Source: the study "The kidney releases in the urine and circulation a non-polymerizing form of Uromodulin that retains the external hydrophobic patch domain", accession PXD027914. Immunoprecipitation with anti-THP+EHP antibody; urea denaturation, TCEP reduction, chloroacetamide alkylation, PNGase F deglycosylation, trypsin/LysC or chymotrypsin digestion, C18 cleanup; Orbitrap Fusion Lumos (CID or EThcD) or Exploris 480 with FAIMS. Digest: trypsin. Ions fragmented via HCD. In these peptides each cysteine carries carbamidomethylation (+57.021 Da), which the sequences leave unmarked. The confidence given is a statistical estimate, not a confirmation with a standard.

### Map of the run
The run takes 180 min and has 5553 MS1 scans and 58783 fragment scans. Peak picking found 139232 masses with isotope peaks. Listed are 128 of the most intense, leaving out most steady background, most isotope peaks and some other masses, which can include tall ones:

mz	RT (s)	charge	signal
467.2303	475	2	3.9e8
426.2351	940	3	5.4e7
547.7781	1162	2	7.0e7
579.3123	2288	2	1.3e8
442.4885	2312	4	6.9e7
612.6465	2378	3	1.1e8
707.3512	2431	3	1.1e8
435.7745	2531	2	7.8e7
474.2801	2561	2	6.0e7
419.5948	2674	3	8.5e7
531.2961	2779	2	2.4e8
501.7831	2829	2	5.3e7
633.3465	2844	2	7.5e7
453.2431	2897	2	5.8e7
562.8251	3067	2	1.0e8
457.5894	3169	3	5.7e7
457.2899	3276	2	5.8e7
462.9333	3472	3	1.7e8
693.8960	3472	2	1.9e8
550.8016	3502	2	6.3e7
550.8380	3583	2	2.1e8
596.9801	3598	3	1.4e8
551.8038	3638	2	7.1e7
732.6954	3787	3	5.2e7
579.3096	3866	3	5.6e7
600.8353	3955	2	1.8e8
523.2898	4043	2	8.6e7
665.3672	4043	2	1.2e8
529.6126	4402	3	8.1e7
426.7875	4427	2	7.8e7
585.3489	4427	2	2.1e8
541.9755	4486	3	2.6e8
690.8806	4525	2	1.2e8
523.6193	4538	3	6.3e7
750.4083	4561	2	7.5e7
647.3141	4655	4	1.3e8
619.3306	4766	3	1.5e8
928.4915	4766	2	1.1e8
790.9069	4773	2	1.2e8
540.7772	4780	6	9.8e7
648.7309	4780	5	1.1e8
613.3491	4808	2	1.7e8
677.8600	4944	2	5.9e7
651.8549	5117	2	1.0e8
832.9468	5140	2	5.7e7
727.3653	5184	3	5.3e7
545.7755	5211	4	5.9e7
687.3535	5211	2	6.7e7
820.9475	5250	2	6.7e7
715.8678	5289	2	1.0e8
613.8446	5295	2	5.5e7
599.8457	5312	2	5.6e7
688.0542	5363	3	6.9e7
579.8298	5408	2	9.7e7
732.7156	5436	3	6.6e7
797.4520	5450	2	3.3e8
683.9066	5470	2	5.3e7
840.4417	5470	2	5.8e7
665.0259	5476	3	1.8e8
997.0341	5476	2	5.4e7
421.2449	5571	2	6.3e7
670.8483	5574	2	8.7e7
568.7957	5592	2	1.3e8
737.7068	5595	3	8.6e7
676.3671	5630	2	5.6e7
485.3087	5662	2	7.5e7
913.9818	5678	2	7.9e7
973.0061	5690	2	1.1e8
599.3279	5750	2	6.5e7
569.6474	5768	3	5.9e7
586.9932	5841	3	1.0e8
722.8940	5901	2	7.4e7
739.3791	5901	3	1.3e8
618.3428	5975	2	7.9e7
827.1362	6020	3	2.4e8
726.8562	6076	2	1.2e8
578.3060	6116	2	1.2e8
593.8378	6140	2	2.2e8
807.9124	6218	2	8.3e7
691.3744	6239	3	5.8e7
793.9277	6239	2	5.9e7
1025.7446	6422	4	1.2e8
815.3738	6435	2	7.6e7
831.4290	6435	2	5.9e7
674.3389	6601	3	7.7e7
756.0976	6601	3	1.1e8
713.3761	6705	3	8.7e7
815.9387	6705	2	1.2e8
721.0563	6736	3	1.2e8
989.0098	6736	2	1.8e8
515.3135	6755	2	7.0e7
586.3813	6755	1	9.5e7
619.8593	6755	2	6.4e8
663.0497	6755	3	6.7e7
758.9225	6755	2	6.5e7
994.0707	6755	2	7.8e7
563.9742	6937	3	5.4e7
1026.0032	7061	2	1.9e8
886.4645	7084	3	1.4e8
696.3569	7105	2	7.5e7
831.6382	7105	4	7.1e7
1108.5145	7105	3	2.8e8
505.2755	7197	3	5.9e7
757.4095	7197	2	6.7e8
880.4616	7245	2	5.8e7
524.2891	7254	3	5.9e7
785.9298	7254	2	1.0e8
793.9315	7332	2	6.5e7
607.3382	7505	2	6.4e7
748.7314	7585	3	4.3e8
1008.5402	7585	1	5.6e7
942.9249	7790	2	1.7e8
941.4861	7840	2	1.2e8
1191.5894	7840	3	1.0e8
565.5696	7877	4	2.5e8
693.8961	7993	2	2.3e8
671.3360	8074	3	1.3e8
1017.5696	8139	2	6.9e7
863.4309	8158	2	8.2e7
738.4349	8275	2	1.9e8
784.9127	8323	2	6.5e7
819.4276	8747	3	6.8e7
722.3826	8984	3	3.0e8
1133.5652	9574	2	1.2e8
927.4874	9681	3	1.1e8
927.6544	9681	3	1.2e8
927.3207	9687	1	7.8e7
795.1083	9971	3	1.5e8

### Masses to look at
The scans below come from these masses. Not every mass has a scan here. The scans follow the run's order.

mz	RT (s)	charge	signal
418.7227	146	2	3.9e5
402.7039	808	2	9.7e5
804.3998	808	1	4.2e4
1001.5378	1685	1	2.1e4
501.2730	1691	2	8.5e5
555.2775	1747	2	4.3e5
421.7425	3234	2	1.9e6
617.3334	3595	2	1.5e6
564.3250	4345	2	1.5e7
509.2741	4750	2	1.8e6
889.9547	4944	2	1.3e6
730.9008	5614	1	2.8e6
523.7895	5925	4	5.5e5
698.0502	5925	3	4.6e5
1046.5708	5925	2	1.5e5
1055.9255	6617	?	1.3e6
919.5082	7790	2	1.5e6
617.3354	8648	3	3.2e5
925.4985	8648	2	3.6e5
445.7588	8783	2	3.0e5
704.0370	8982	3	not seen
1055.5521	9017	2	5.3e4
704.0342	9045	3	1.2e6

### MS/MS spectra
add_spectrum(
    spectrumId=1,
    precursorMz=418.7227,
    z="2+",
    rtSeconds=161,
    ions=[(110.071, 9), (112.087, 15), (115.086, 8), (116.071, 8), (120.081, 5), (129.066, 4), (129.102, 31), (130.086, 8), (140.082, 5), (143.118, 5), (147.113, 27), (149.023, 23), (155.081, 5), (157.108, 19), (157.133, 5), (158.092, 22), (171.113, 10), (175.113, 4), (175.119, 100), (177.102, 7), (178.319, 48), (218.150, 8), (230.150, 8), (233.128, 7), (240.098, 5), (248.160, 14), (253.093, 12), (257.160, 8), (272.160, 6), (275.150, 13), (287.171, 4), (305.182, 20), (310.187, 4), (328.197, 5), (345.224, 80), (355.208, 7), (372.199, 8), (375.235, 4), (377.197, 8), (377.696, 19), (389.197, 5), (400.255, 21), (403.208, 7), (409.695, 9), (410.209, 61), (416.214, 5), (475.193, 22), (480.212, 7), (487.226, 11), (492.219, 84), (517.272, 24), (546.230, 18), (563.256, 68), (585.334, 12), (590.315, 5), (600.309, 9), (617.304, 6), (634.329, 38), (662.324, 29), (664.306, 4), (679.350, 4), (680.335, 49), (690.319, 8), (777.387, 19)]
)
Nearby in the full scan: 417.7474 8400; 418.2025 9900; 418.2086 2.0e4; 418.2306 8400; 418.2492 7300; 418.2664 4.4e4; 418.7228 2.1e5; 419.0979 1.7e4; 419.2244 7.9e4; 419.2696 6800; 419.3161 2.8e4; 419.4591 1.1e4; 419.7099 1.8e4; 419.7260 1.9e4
Top hit: RYGDAVR, 99%
Ion assignments: {"imm R-17": 112.09, "internal AV-28": 143.12, "y1-18": 157.11, "y1-17": 158.09, "internal AV": 171.11, "y1": 175.12, "y2-17": 257.16, "y3-17": 328.20, "y3": 345.22, "b3": 377.20, "p-17^2": 410.21, "b4-17": 475.19, "b4": 492.22, "y5": 517.27, "b5-17": 546.23, "b5": 563.26, "a6": 634.33, "b6": 662.32, "y6": 680.34}

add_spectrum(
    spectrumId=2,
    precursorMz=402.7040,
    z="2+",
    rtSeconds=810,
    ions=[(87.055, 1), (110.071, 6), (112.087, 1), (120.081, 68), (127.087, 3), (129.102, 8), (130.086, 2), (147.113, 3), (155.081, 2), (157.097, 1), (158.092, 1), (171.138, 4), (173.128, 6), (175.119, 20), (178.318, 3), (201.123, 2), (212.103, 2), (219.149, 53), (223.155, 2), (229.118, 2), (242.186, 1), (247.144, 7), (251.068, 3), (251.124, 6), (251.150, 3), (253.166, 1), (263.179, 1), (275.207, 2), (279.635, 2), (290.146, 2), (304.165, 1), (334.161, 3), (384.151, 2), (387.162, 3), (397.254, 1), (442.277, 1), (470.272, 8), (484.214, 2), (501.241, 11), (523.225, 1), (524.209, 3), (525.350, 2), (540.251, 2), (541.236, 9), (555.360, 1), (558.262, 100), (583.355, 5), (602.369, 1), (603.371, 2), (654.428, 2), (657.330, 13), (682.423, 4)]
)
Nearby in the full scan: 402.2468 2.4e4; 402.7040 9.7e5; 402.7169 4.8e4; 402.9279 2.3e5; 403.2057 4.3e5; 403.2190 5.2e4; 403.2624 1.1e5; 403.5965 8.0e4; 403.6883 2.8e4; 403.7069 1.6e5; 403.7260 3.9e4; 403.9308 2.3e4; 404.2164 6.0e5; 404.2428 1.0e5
Top hit: FVGPNDR, 98%
Ion assignments: {"imm N": 87.06, "imm R-17": 112.09, "imm F": 120.08, "internal GP-28": 127.09, "internal VG-28": 129.10, "internal GP": 155.08, "internal VG": 157.10, "y1-17": 158.09, "y1": 175.12, "internal PN": 212.10, "a2": 219.15, "b2": 247.14, "y4^2": 251.12, "y5^2": 279.64, "y2": 290.15, "b3": 304.17, "internal GPND": 384.15, "y3-17": 387.16, "y4-17": 484.21, "y4": 501.24, "y5-18": 540.25, "y5-17": 541.24, "y5": 558.26, "y6": 657.33}
Probable second peptide in the scan: LRAEIVHLKK, charge 3, m/z 402.93; its peaks: y1 147.11, y2 275.21, b4 470.27, y4 525.35, b5 583.36, b6 682.42

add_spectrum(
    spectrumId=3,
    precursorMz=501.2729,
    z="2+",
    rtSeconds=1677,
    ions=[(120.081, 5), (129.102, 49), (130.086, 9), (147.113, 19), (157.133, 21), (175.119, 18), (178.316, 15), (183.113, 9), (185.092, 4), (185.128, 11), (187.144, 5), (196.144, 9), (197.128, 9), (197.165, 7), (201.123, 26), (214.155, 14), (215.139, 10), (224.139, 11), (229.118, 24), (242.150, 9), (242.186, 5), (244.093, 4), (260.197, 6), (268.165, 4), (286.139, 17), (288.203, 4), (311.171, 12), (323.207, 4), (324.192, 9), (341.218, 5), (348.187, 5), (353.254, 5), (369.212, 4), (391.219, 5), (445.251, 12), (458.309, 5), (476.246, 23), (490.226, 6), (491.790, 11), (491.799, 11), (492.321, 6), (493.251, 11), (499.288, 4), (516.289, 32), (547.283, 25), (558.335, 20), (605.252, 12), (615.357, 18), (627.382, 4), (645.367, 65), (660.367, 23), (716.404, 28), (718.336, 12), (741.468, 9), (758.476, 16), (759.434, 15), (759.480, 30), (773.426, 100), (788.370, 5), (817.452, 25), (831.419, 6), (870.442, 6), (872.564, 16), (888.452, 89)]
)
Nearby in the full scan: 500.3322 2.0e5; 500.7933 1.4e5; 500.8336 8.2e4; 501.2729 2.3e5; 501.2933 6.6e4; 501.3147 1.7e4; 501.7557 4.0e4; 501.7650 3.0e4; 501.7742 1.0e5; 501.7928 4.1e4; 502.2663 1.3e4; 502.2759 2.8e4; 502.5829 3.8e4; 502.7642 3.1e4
Top hit: IDGASGNVLR, 99%
Ion assignments: {"y1": 175.12, "a2": 201.12, "b2": 229.12, "internal DGA": 244.09, "b3": 286.14, "y2": 288.20, "y5": 558.34, "y6": 645.37, "y7": 716.40, "y8": 773.43, "y9-18": 870.44, "y9": 888.45}
Probable second peptide in the scan: QLVLAGAGSGK, charge 2, m/z 500.79; its peaks: y1 147.11, b2 242.15, b3 341.22, y4 348.19, y6 476.25, y7 547.28, y8 660.37, y9 759.43

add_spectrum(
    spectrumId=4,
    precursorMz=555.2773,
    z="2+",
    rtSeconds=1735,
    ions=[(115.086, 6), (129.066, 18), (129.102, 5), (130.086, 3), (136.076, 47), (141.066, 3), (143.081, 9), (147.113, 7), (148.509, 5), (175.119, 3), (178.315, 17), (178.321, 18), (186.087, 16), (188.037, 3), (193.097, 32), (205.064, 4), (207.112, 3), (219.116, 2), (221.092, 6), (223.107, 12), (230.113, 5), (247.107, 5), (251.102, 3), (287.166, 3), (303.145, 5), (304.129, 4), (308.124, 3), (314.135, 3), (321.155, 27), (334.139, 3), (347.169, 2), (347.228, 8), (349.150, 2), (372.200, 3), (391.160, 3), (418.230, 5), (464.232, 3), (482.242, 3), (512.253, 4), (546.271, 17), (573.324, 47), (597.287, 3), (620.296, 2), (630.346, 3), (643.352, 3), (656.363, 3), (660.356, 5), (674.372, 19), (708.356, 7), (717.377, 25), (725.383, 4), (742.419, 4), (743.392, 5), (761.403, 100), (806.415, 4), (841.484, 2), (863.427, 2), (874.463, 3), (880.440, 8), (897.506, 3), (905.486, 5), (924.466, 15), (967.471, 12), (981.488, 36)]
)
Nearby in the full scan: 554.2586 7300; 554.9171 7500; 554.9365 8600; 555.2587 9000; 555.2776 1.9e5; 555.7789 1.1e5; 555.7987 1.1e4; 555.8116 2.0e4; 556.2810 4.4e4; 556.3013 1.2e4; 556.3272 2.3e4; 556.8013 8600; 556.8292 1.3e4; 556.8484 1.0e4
Top hit: GAGYSTPESLK, 98%
Ion assignments: {"b2": 129.07, "y1-18": 129.10, "y1-17": 130.09, "imm Y": 136.08, "y1": 147.11, "b3": 186.09, "internal GY-28": 193.10, "internal GY": 221.09, "internal YS-28": 223.11, "internal YS": 251.10, "y5^2": 287.17, "internal GYS": 308.12, "internal PES": 314.14, "a4": 321.16, "y3": 347.23, "b4": 349.15, "y7-18^2": 372.20, "y9-18^2": 482.24, "p-18^2": 546.27, "y5": 573.32, "y6-18": 656.36, "y6": 674.37, "y7-18": 743.39, "y7": 761.40, "y8": 924.47, "y9": 981.49}

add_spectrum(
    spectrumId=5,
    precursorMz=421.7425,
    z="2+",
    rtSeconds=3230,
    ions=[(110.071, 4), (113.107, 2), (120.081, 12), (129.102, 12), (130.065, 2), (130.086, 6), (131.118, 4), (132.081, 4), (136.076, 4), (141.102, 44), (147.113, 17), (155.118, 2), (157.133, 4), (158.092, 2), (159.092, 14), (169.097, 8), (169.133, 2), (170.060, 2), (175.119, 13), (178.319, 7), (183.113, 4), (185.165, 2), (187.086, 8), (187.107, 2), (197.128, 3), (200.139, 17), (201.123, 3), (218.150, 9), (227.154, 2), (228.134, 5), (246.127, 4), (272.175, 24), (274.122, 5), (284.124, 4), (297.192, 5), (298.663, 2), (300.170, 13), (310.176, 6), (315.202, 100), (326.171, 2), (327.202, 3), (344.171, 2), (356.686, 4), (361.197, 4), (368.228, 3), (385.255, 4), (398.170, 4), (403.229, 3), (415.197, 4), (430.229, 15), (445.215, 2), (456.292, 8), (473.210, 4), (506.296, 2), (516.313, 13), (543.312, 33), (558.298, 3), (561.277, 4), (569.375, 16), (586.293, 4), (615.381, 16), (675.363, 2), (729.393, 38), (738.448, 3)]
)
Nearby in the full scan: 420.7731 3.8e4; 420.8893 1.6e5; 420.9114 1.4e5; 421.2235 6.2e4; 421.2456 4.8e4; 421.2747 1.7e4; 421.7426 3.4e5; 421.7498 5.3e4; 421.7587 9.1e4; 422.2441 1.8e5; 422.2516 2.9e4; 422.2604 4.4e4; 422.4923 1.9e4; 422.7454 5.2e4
Top hit: IWLDPAK, 98%
Ion assignments: {"y1-18": 129.10, "y1-17": 130.09, "internal PA-28": 141.10, "y1": 147.11, "imm W": 159.09, "internal PA": 169.10, "y2-18": 200.14, "y2-17": 201.12, "y2": 218.15, "a2": 272.18, "internal DPA": 284.12, "y3-18": 297.19, "b2": 300.17, "y3": 315.20, "internal LDP": 326.17, "y6-17^2": 356.69, "a3": 385.26, "internal WLD": 415.20, "y4": 430.23, "y5": 543.31, "y6": 729.39}

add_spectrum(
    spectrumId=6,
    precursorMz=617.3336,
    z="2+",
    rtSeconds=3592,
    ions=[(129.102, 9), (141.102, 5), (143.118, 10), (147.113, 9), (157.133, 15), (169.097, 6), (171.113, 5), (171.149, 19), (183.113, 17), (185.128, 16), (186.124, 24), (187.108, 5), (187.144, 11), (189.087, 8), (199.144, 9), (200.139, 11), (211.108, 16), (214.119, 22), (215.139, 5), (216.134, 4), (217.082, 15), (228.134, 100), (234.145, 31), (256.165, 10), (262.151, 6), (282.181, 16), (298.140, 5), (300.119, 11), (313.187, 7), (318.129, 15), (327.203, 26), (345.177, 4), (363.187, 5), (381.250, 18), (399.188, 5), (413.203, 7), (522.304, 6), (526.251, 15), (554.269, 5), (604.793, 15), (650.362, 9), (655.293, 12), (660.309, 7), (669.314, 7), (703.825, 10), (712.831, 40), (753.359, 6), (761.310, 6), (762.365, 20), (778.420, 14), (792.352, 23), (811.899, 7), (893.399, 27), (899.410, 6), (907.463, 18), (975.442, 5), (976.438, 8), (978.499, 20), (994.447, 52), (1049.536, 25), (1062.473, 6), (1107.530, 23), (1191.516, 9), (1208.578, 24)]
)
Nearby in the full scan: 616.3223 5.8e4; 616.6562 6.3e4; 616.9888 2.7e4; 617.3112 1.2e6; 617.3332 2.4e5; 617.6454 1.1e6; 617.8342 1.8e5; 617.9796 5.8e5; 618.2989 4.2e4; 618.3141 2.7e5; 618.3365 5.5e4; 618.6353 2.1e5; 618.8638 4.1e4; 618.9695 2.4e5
Top hit: ALAAEQQFLSR, 99%
Ion assignments: {"a2": 157.13, "b2": 185.13, "b3": 256.17, "y2": 262.15, "b4": 327.20, "y4": 522.30, "y5": 650.36, "y6": 778.42, "y7": 907.46, "y8": 978.50, "y9": 1049.54}

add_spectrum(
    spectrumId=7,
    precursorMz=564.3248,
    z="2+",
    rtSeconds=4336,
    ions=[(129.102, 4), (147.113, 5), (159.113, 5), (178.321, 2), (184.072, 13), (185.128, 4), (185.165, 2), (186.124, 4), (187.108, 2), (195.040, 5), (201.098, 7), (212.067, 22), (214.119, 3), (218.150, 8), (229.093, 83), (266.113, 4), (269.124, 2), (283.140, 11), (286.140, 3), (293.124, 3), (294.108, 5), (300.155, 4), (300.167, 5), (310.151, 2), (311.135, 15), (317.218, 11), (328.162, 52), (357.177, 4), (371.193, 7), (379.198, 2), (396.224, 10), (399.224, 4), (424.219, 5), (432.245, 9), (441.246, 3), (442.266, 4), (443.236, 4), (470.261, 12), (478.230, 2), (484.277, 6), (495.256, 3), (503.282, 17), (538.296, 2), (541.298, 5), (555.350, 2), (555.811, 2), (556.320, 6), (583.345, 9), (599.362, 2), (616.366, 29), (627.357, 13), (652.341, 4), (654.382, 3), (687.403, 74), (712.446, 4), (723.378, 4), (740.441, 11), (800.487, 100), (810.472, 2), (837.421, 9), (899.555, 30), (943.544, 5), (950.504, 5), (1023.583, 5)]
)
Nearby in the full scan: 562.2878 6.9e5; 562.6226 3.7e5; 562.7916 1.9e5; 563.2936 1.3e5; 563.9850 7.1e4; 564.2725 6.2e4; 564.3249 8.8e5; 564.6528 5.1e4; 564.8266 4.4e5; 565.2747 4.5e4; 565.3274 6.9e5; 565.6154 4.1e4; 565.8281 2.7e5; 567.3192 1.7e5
Top hit: NNVLALADVAK, 99%
Ion assignments: {"y1-18": 129.10, "y1": 147.11, "internal LA": 185.13, "internal NV-28": 186.12, "a2": 201.10, "b2-17": 212.07, "internal NV": 214.12, "y2": 218.15, "b2": 229.09, "internal ADV": 286.14, "internal LAD": 300.16, "a3": 300.17, "b3-18": 310.15, "b3-17": 311.14, "y3": 317.22, "b3": 328.16, "internal ADVA": 357.18, "internal ALAD": 371.19, "internal LADV": 399.22, "b4-17": 424.22, "y4": 432.25, "b4": 441.25, "b5-17": 495.26, "y5": 503.28, "p-17^2": 555.81, "y6": 616.37, "y7": 687.40, "y8": 800.49, "y9": 899.56}

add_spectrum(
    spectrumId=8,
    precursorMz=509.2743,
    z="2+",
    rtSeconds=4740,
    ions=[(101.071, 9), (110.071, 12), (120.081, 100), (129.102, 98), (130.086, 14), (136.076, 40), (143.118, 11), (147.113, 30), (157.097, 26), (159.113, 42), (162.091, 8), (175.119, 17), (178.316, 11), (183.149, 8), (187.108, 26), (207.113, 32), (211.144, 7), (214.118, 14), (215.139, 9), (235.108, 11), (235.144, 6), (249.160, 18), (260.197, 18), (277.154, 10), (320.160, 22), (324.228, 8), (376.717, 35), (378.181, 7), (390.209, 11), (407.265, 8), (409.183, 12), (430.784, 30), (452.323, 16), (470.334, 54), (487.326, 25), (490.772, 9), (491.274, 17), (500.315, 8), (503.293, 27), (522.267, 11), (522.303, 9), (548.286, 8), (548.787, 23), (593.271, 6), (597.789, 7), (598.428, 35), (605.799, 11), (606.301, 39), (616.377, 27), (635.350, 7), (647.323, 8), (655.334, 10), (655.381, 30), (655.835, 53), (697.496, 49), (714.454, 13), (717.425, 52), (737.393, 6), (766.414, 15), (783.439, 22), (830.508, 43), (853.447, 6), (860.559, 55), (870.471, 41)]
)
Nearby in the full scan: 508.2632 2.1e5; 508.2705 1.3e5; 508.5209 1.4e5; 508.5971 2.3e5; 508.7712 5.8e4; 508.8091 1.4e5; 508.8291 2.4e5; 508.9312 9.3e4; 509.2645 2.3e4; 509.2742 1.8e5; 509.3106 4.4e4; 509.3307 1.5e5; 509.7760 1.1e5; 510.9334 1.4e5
Top hit: FSQFTFIK, 99%
Ion assignments: {"imm Q": 101.07, "imm F": 120.08, "y1-18": 129.10, "y1-17": 130.09, "y1": 147.11, "a2": 207.11, "b2": 235.11, "y2": 260.20, "y3": 407.27, "b5-18": 593.27, "y5": 655.38, "y6-17": 766.41, "y6": 783.44, "y7-17": 853.45, "y7": 870.47}
Probable second peptide in the scan: SVLTLLQSR, charge 2, m/z 508.81; its peaks: y1 175.12, b2 187.11, y3 390.21, y4 503.29, y5 616.38, y6 717.43, y7 830.51

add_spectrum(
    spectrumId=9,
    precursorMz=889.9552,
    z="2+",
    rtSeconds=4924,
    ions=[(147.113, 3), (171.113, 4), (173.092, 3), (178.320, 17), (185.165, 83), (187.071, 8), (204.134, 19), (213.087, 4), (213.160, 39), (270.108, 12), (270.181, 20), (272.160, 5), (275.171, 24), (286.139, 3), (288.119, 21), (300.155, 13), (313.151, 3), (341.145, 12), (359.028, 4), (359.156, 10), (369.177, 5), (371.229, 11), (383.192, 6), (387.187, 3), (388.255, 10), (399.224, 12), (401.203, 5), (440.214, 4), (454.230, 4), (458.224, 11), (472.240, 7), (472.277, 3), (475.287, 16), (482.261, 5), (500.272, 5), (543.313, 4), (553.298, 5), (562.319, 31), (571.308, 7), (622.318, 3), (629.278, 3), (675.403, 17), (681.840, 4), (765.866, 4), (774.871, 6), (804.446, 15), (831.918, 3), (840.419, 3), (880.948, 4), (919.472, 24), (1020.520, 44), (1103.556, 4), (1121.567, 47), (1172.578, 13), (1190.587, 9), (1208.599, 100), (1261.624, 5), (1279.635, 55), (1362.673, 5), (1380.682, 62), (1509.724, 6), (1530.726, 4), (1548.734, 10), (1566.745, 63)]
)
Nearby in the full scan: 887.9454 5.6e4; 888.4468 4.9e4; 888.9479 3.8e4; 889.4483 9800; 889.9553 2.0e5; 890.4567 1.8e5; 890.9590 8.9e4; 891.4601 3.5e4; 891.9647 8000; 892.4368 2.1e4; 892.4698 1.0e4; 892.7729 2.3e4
Top hit: VIGETASTTDELSSLAGK, 99%
Ion assignments: {"y1": 147.11, "internal IG": 171.11, "internal TA": 173.09, "a2": 185.17, "internal GE": 187.07, "y2": 204.13, "b2": 213.16, "internal GET-18": 270.11, "b3": 270.18, "internal SLA": 272.16, "y3": 275.17, "internal GET": 288.12, "internal IGE": 300.16, "internal GETA": 359.16, "y4-17": 371.23, "y4": 388.26, "b4": 399.22, "internal IGET": 401.20, "a5": 472.28, "y5": 475.29, "b5-18": 482.26, "b5": 500.27, "a6": 543.31, "b6-18": 553.30, "y6": 562.32, "b6": 571.31, "y7": 675.40, "y14-18^2": 681.84, "y16-18^2": 774.87, "y8": 804.45, "y17^2": 840.42, "p-18^2": 880.95, "y9": 919.47, "y10": 1020.52, "y11-18": 1103.56, "y11": 1121.57, "y12-18": 1190.59, "y12": 1208.60, "y13-18": 1261.62, "y13": 1279.64, "y14-18": 1362.67, "y14": 1380.68, "y15": 1509.72, "y16-18": 1548.73, "y16": 1566.75}

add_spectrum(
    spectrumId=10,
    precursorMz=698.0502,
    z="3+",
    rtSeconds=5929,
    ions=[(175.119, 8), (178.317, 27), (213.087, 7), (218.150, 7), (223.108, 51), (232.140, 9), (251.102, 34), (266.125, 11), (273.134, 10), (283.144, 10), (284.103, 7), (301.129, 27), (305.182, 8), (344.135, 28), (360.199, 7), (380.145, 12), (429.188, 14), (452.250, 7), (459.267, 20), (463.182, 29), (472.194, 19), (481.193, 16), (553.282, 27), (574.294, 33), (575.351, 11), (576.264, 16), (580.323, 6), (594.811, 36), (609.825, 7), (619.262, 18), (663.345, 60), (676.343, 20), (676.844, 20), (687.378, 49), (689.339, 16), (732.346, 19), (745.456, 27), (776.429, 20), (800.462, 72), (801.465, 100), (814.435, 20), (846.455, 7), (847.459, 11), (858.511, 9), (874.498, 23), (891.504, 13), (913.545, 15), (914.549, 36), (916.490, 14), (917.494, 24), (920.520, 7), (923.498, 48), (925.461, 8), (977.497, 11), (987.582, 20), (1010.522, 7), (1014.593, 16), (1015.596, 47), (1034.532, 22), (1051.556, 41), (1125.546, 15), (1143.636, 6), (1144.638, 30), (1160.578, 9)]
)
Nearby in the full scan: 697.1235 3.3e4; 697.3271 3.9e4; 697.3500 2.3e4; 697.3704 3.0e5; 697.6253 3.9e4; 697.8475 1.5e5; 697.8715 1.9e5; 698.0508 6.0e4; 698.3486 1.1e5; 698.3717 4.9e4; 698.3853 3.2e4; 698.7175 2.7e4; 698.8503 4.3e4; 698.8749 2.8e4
Top hit: FYLRPHYQLEGLTVSLR, 90%
Ion assignments: {"y1": 175.12, "a2": 283.14, "b8^2": 553.28, "y5": 575.35, "b4": 580.32, "b9^2": 609.83, "y7": 745.46, "b6": 814.44, "y8": 874.50, "y15^2": 891.50, "b7": 977.50, "y9": 987.58}
Probable second peptide in the scan: SYETILLDVQGR, charge 2, m/z 697.37; its peaks: y2 232.14, b2 251.10, y3 360.20, b3 380.15, y4 459.27, b4 481.19, y5 574.29, y6 687.38, y7 800.46, y8 913.55, y9 1014.59, y10 1143.64

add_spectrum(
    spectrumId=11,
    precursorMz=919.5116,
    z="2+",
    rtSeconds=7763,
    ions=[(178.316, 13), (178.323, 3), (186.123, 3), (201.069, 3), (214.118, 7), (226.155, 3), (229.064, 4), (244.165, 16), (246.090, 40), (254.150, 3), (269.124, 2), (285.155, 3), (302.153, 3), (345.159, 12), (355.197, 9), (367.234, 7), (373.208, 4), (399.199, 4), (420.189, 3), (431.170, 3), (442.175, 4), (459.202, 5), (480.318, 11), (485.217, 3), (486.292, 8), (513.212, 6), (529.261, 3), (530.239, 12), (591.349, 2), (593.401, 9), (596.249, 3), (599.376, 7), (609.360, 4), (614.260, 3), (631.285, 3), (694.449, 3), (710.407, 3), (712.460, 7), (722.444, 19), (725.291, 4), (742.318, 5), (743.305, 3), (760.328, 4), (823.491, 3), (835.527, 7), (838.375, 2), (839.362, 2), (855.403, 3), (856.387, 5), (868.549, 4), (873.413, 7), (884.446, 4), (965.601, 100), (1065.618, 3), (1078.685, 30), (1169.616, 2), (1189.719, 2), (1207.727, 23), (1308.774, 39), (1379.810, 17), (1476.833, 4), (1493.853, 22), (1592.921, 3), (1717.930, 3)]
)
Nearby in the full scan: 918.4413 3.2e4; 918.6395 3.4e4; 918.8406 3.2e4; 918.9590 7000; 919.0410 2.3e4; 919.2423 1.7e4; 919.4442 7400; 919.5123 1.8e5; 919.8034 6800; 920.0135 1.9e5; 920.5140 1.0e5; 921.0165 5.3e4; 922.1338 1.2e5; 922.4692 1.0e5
Top hit: NVVQTCLPDVLILEPK, 80%
Ion assignments: {"a2": 186.12, "b2": 214.12, "y2-18": 226.16, "y2": 244.17, "y3-18": 355.20, "y3": 373.21, "y4": 486.29, "y5": 599.38, "y6-18": 694.45, "y6": 712.46}

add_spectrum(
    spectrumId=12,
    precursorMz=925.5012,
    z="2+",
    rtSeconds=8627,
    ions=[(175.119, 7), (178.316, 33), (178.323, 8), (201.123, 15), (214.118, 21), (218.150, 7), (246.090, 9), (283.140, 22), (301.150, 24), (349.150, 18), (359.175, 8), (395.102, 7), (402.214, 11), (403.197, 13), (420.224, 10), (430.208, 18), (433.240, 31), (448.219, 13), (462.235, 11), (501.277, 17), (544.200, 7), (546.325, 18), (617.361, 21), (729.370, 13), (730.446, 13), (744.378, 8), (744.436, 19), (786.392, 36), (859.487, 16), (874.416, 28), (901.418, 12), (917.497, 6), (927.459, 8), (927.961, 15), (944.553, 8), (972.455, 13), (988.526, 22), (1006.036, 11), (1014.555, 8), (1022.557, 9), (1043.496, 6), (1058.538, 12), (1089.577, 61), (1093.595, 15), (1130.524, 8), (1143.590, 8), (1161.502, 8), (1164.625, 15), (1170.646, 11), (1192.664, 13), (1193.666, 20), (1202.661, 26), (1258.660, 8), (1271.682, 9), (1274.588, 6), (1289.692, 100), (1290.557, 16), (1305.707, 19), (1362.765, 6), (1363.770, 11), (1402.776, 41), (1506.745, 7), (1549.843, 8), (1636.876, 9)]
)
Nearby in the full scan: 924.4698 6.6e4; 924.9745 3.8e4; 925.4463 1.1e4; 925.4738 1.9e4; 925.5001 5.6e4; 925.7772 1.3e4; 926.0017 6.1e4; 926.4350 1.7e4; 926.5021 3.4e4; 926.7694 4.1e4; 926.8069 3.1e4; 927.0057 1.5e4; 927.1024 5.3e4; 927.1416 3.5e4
Top hit: VNSFISLTEELALSQAK, 99%
Ion assignments: {"y2-17": 201.12, "b2": 214.12, "y2": 218.15, "b3-18": 283.14, "b3": 301.15, "internal NSF": 349.15, "a4": 420.22, "b4-18": 430.21, "y4": 433.24, "b4": 448.22, "internal NSFI": 462.24, "y5": 546.33, "y6": 617.36, "y7": 730.45, "y8": 859.49, "y9": 988.53, "y10": 1089.58, "y11": 1202.66, "y12-18": 1271.68, "y12": 1289.69, "y13": 1402.78, "y14": 1549.84, "y15": 1636.88}

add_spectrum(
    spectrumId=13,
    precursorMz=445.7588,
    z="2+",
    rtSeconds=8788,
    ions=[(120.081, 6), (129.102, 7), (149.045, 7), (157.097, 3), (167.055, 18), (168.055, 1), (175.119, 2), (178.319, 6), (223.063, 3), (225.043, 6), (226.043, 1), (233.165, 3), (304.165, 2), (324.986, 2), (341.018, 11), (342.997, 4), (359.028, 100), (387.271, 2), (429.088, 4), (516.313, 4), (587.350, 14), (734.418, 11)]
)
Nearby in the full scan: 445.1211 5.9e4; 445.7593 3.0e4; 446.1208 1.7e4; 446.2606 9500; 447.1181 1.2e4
Top hit: VGFVLAER, 99%
Ion assignments: {"imm F": 120.08, "a2": 129.10, "b2": 157.10, "y1": 175.12, "b3": 304.17, "b5": 516.31, "b6": 587.35, "y6": 734.42}

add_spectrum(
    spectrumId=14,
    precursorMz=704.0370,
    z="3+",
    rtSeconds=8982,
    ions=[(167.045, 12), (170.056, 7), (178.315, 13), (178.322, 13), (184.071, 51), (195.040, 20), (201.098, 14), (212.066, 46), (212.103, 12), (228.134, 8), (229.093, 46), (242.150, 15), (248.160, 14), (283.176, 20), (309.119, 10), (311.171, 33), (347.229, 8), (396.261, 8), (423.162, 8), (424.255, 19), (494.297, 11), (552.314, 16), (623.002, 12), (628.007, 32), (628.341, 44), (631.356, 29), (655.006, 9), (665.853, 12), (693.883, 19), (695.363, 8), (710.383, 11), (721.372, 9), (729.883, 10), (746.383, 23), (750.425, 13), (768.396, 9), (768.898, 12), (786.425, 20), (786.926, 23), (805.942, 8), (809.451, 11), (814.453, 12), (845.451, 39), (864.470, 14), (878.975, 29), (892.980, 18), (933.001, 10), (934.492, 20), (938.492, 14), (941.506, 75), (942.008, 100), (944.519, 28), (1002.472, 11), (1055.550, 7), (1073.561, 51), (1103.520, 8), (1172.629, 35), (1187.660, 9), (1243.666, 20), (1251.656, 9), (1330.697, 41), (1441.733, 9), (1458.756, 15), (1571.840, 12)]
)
Top hit: NNPGGVLQSAVEVVDHFVTK, 99%
Ion assignments: {"a2": 201.10, "b2-17": 212.07, "internal NP": 212.10, "b2": 229.09, "internal LQ": 242.15, "y2": 248.16, "b3-17": 309.12, "internal PGGV": 311.17, "y3": 347.23, "b5-17": 423.16, "internal PGGVL": 424.26, "y4": 494.30, "internal PGGVLQ": 552.31, "y18^3": 628.01, "y18^3 isotope": 628.34, "y5": 631.36, "y12^2": 665.85, "y13-17^2": 721.37, "y13^2": 729.88, "y6": 746.38, "y14^2": 786.43, "y14^2 isotope": 786.93, "y7": 845.45, "y16^2": 864.47, "y17^2": 892.98, "y18-17^2": 933.00, "y18^2": 941.51, "y18^2 isotope": 942.01, "y8": 944.52, "y9-18": 1055.55, "y9": 1073.56, "y10": 1172.63, "y11": 1243.67, "y12": 1330.70, "y13-17": 1441.73, "y13": 1458.76, "y14": 1571.84}

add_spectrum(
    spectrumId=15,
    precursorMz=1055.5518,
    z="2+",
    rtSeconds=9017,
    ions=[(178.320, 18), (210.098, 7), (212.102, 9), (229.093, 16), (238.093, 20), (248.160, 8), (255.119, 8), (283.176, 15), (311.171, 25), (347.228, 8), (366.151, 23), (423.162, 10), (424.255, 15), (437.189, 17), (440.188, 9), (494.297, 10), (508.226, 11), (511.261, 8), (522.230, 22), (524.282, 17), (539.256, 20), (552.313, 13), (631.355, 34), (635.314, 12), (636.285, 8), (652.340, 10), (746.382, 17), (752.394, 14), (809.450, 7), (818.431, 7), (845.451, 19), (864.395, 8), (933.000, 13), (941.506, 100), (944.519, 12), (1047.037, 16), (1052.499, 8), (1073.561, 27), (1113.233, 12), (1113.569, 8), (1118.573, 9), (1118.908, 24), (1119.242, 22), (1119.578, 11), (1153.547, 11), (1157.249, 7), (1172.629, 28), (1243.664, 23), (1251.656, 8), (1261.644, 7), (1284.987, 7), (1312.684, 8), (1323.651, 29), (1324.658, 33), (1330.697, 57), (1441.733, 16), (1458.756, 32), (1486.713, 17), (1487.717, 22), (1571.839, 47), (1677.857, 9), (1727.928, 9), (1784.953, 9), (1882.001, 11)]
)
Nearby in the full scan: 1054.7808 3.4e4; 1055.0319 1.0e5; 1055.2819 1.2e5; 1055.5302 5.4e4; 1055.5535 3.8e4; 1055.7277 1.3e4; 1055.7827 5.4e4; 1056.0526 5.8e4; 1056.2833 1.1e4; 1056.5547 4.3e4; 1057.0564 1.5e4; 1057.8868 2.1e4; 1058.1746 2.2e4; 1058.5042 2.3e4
Same neutral mass as scan 14, in a different charge state. The peaks in common include that scan's y8, y9, y10, y11, y12, y13, y14 and y18^2.
Top hit: NNPGGVLQSAVEVVDHFVTK, 99%
Ion assignments: {"internal NP": 212.10, "b2": 229.09, "y2": 248.16, "internal PGGV": 311.17, "y3": 347.23, "b5-17": 423.16, "internal PGGVL": 424.26, "b5": 440.19, "y4": 494.30, "a6": 511.26, "b6-17": 522.23, "b6": 539.26, "internal PGGVLQ": 552.31, "y5": 631.36, "b7-17": 635.31, "b7": 652.34, "y6": 746.38, "y7": 845.45, "y18-17^2": 933.00, "y18^2": 941.51, "y8": 944.52, "p-17^2": 1047.04, "y9": 1073.56, "y10": 1172.63, "y11": 1243.66, "y12-18": 1312.68, "y12": 1330.70, "y13-17": 1441.73, "y13": 1458.76, "y14": 1571.84, "y16": 1727.93, "y17": 1784.95, "y18": 1882.00}

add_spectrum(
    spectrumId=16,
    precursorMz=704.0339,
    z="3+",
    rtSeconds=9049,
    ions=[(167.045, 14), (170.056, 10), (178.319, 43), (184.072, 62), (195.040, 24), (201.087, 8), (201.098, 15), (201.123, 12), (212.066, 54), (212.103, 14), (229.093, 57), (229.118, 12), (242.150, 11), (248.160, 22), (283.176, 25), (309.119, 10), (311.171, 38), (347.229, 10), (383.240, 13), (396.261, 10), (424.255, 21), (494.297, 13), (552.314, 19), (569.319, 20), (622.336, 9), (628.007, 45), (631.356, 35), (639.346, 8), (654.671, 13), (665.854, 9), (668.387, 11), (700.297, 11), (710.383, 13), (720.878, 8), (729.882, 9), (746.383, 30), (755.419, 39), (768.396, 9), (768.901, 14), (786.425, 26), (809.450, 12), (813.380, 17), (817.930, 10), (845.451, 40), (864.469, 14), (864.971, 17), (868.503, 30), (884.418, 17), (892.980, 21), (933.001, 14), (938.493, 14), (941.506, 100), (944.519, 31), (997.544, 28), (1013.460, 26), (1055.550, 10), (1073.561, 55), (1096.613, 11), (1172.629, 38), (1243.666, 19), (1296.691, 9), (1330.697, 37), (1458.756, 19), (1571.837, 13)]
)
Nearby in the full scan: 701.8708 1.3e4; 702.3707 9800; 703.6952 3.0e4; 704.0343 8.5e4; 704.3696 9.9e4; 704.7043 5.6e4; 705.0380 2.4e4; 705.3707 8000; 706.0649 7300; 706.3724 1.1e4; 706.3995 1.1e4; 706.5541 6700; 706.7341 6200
The same neutral mass as scan 15, in a different charge state. The peaks in common include that scan's y8, y9, y10, y11, y12, y13, y14 and y18^2.
Top hit: NNPGGVLQSAVEVVDHFVTK, 99%
Ion assignments: {"a2": 201.10, "internal VT": 201.12, "b2-17": 212.07, "internal NP": 212.10, "b2": 229.09, "internal VE": 229.12, "internal LQ": 242.15, "y2": 248.16, "b3-17": 309.12, "internal PGGV": 311.17, "y3": 347.23, "internal PGGVL": 424.26, "y4": 494.30, "internal PGGVLQ": 552.31, "y11^2": 622.34, "y18^3": 628.01, "y5": 631.36, "y12^2": 665.85, "y13-18^2": 720.88, "y13^2": 729.88, "y6": 746.38, "y14^2": 786.43, "y7": 845.45, "y16^2": 864.47, "y16^2 isotope": 864.97, "y17^2": 892.98, "y18-17^2": 933.00, "y18^2": 941.51, "y8": 944.52, "y9-18": 1055.55, "y9": 1073.56, "y10": 1172.63, "y11": 1243.67, "y12": 1330.70, "y13": 1458.76, "y14": 1571.84}
Probable second peptide in the scan: MPDIGEGIAEVELSVWHVK, charge 3, m/z 703.70; its peaks: y3 383.24, y4 569.32, y5 668.39, b7 700.30, y6 755.42, b8 813.38, y7 868.50, b9 884.42, y8 997.54, b10 1013.46, y9 1096.61, y11 1296.69

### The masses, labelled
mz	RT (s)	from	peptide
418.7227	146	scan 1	RYGDAVR
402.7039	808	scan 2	FVGPNDR
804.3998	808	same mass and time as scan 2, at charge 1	FVGPNDR
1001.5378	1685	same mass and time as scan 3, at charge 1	IDGASGNVLR
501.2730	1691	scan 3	IDGASGNVLR
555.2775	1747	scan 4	GAGYSTPESLK
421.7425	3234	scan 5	IWLDPAK
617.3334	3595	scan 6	ALAAEQQFLSR
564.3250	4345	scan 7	NNVLALADVAK
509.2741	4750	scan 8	FSQFTFIK
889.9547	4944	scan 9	VIGETASTTDELSSLAGK
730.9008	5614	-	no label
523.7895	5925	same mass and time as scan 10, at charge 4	FYLRPHYQLEGLTVSLR
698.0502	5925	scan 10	FYLRPHYQLEGLTVSLR
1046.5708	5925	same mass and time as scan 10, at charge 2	FYLRPHYQLEGLTVSLR
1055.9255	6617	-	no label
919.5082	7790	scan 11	NVVQTCLPDVLILEPK (uncertain)
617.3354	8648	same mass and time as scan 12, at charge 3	VNSFISLTEELALSQAK
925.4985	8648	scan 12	VNSFISLTEELALSQAK
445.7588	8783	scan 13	VGFVLAER
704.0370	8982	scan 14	NNPGGVLQSAVEVVDHFVTK
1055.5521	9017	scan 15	NNPGGVLQSAVEVVDHFVTK
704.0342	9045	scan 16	NNPGGVLQSAVEVVDHFVTK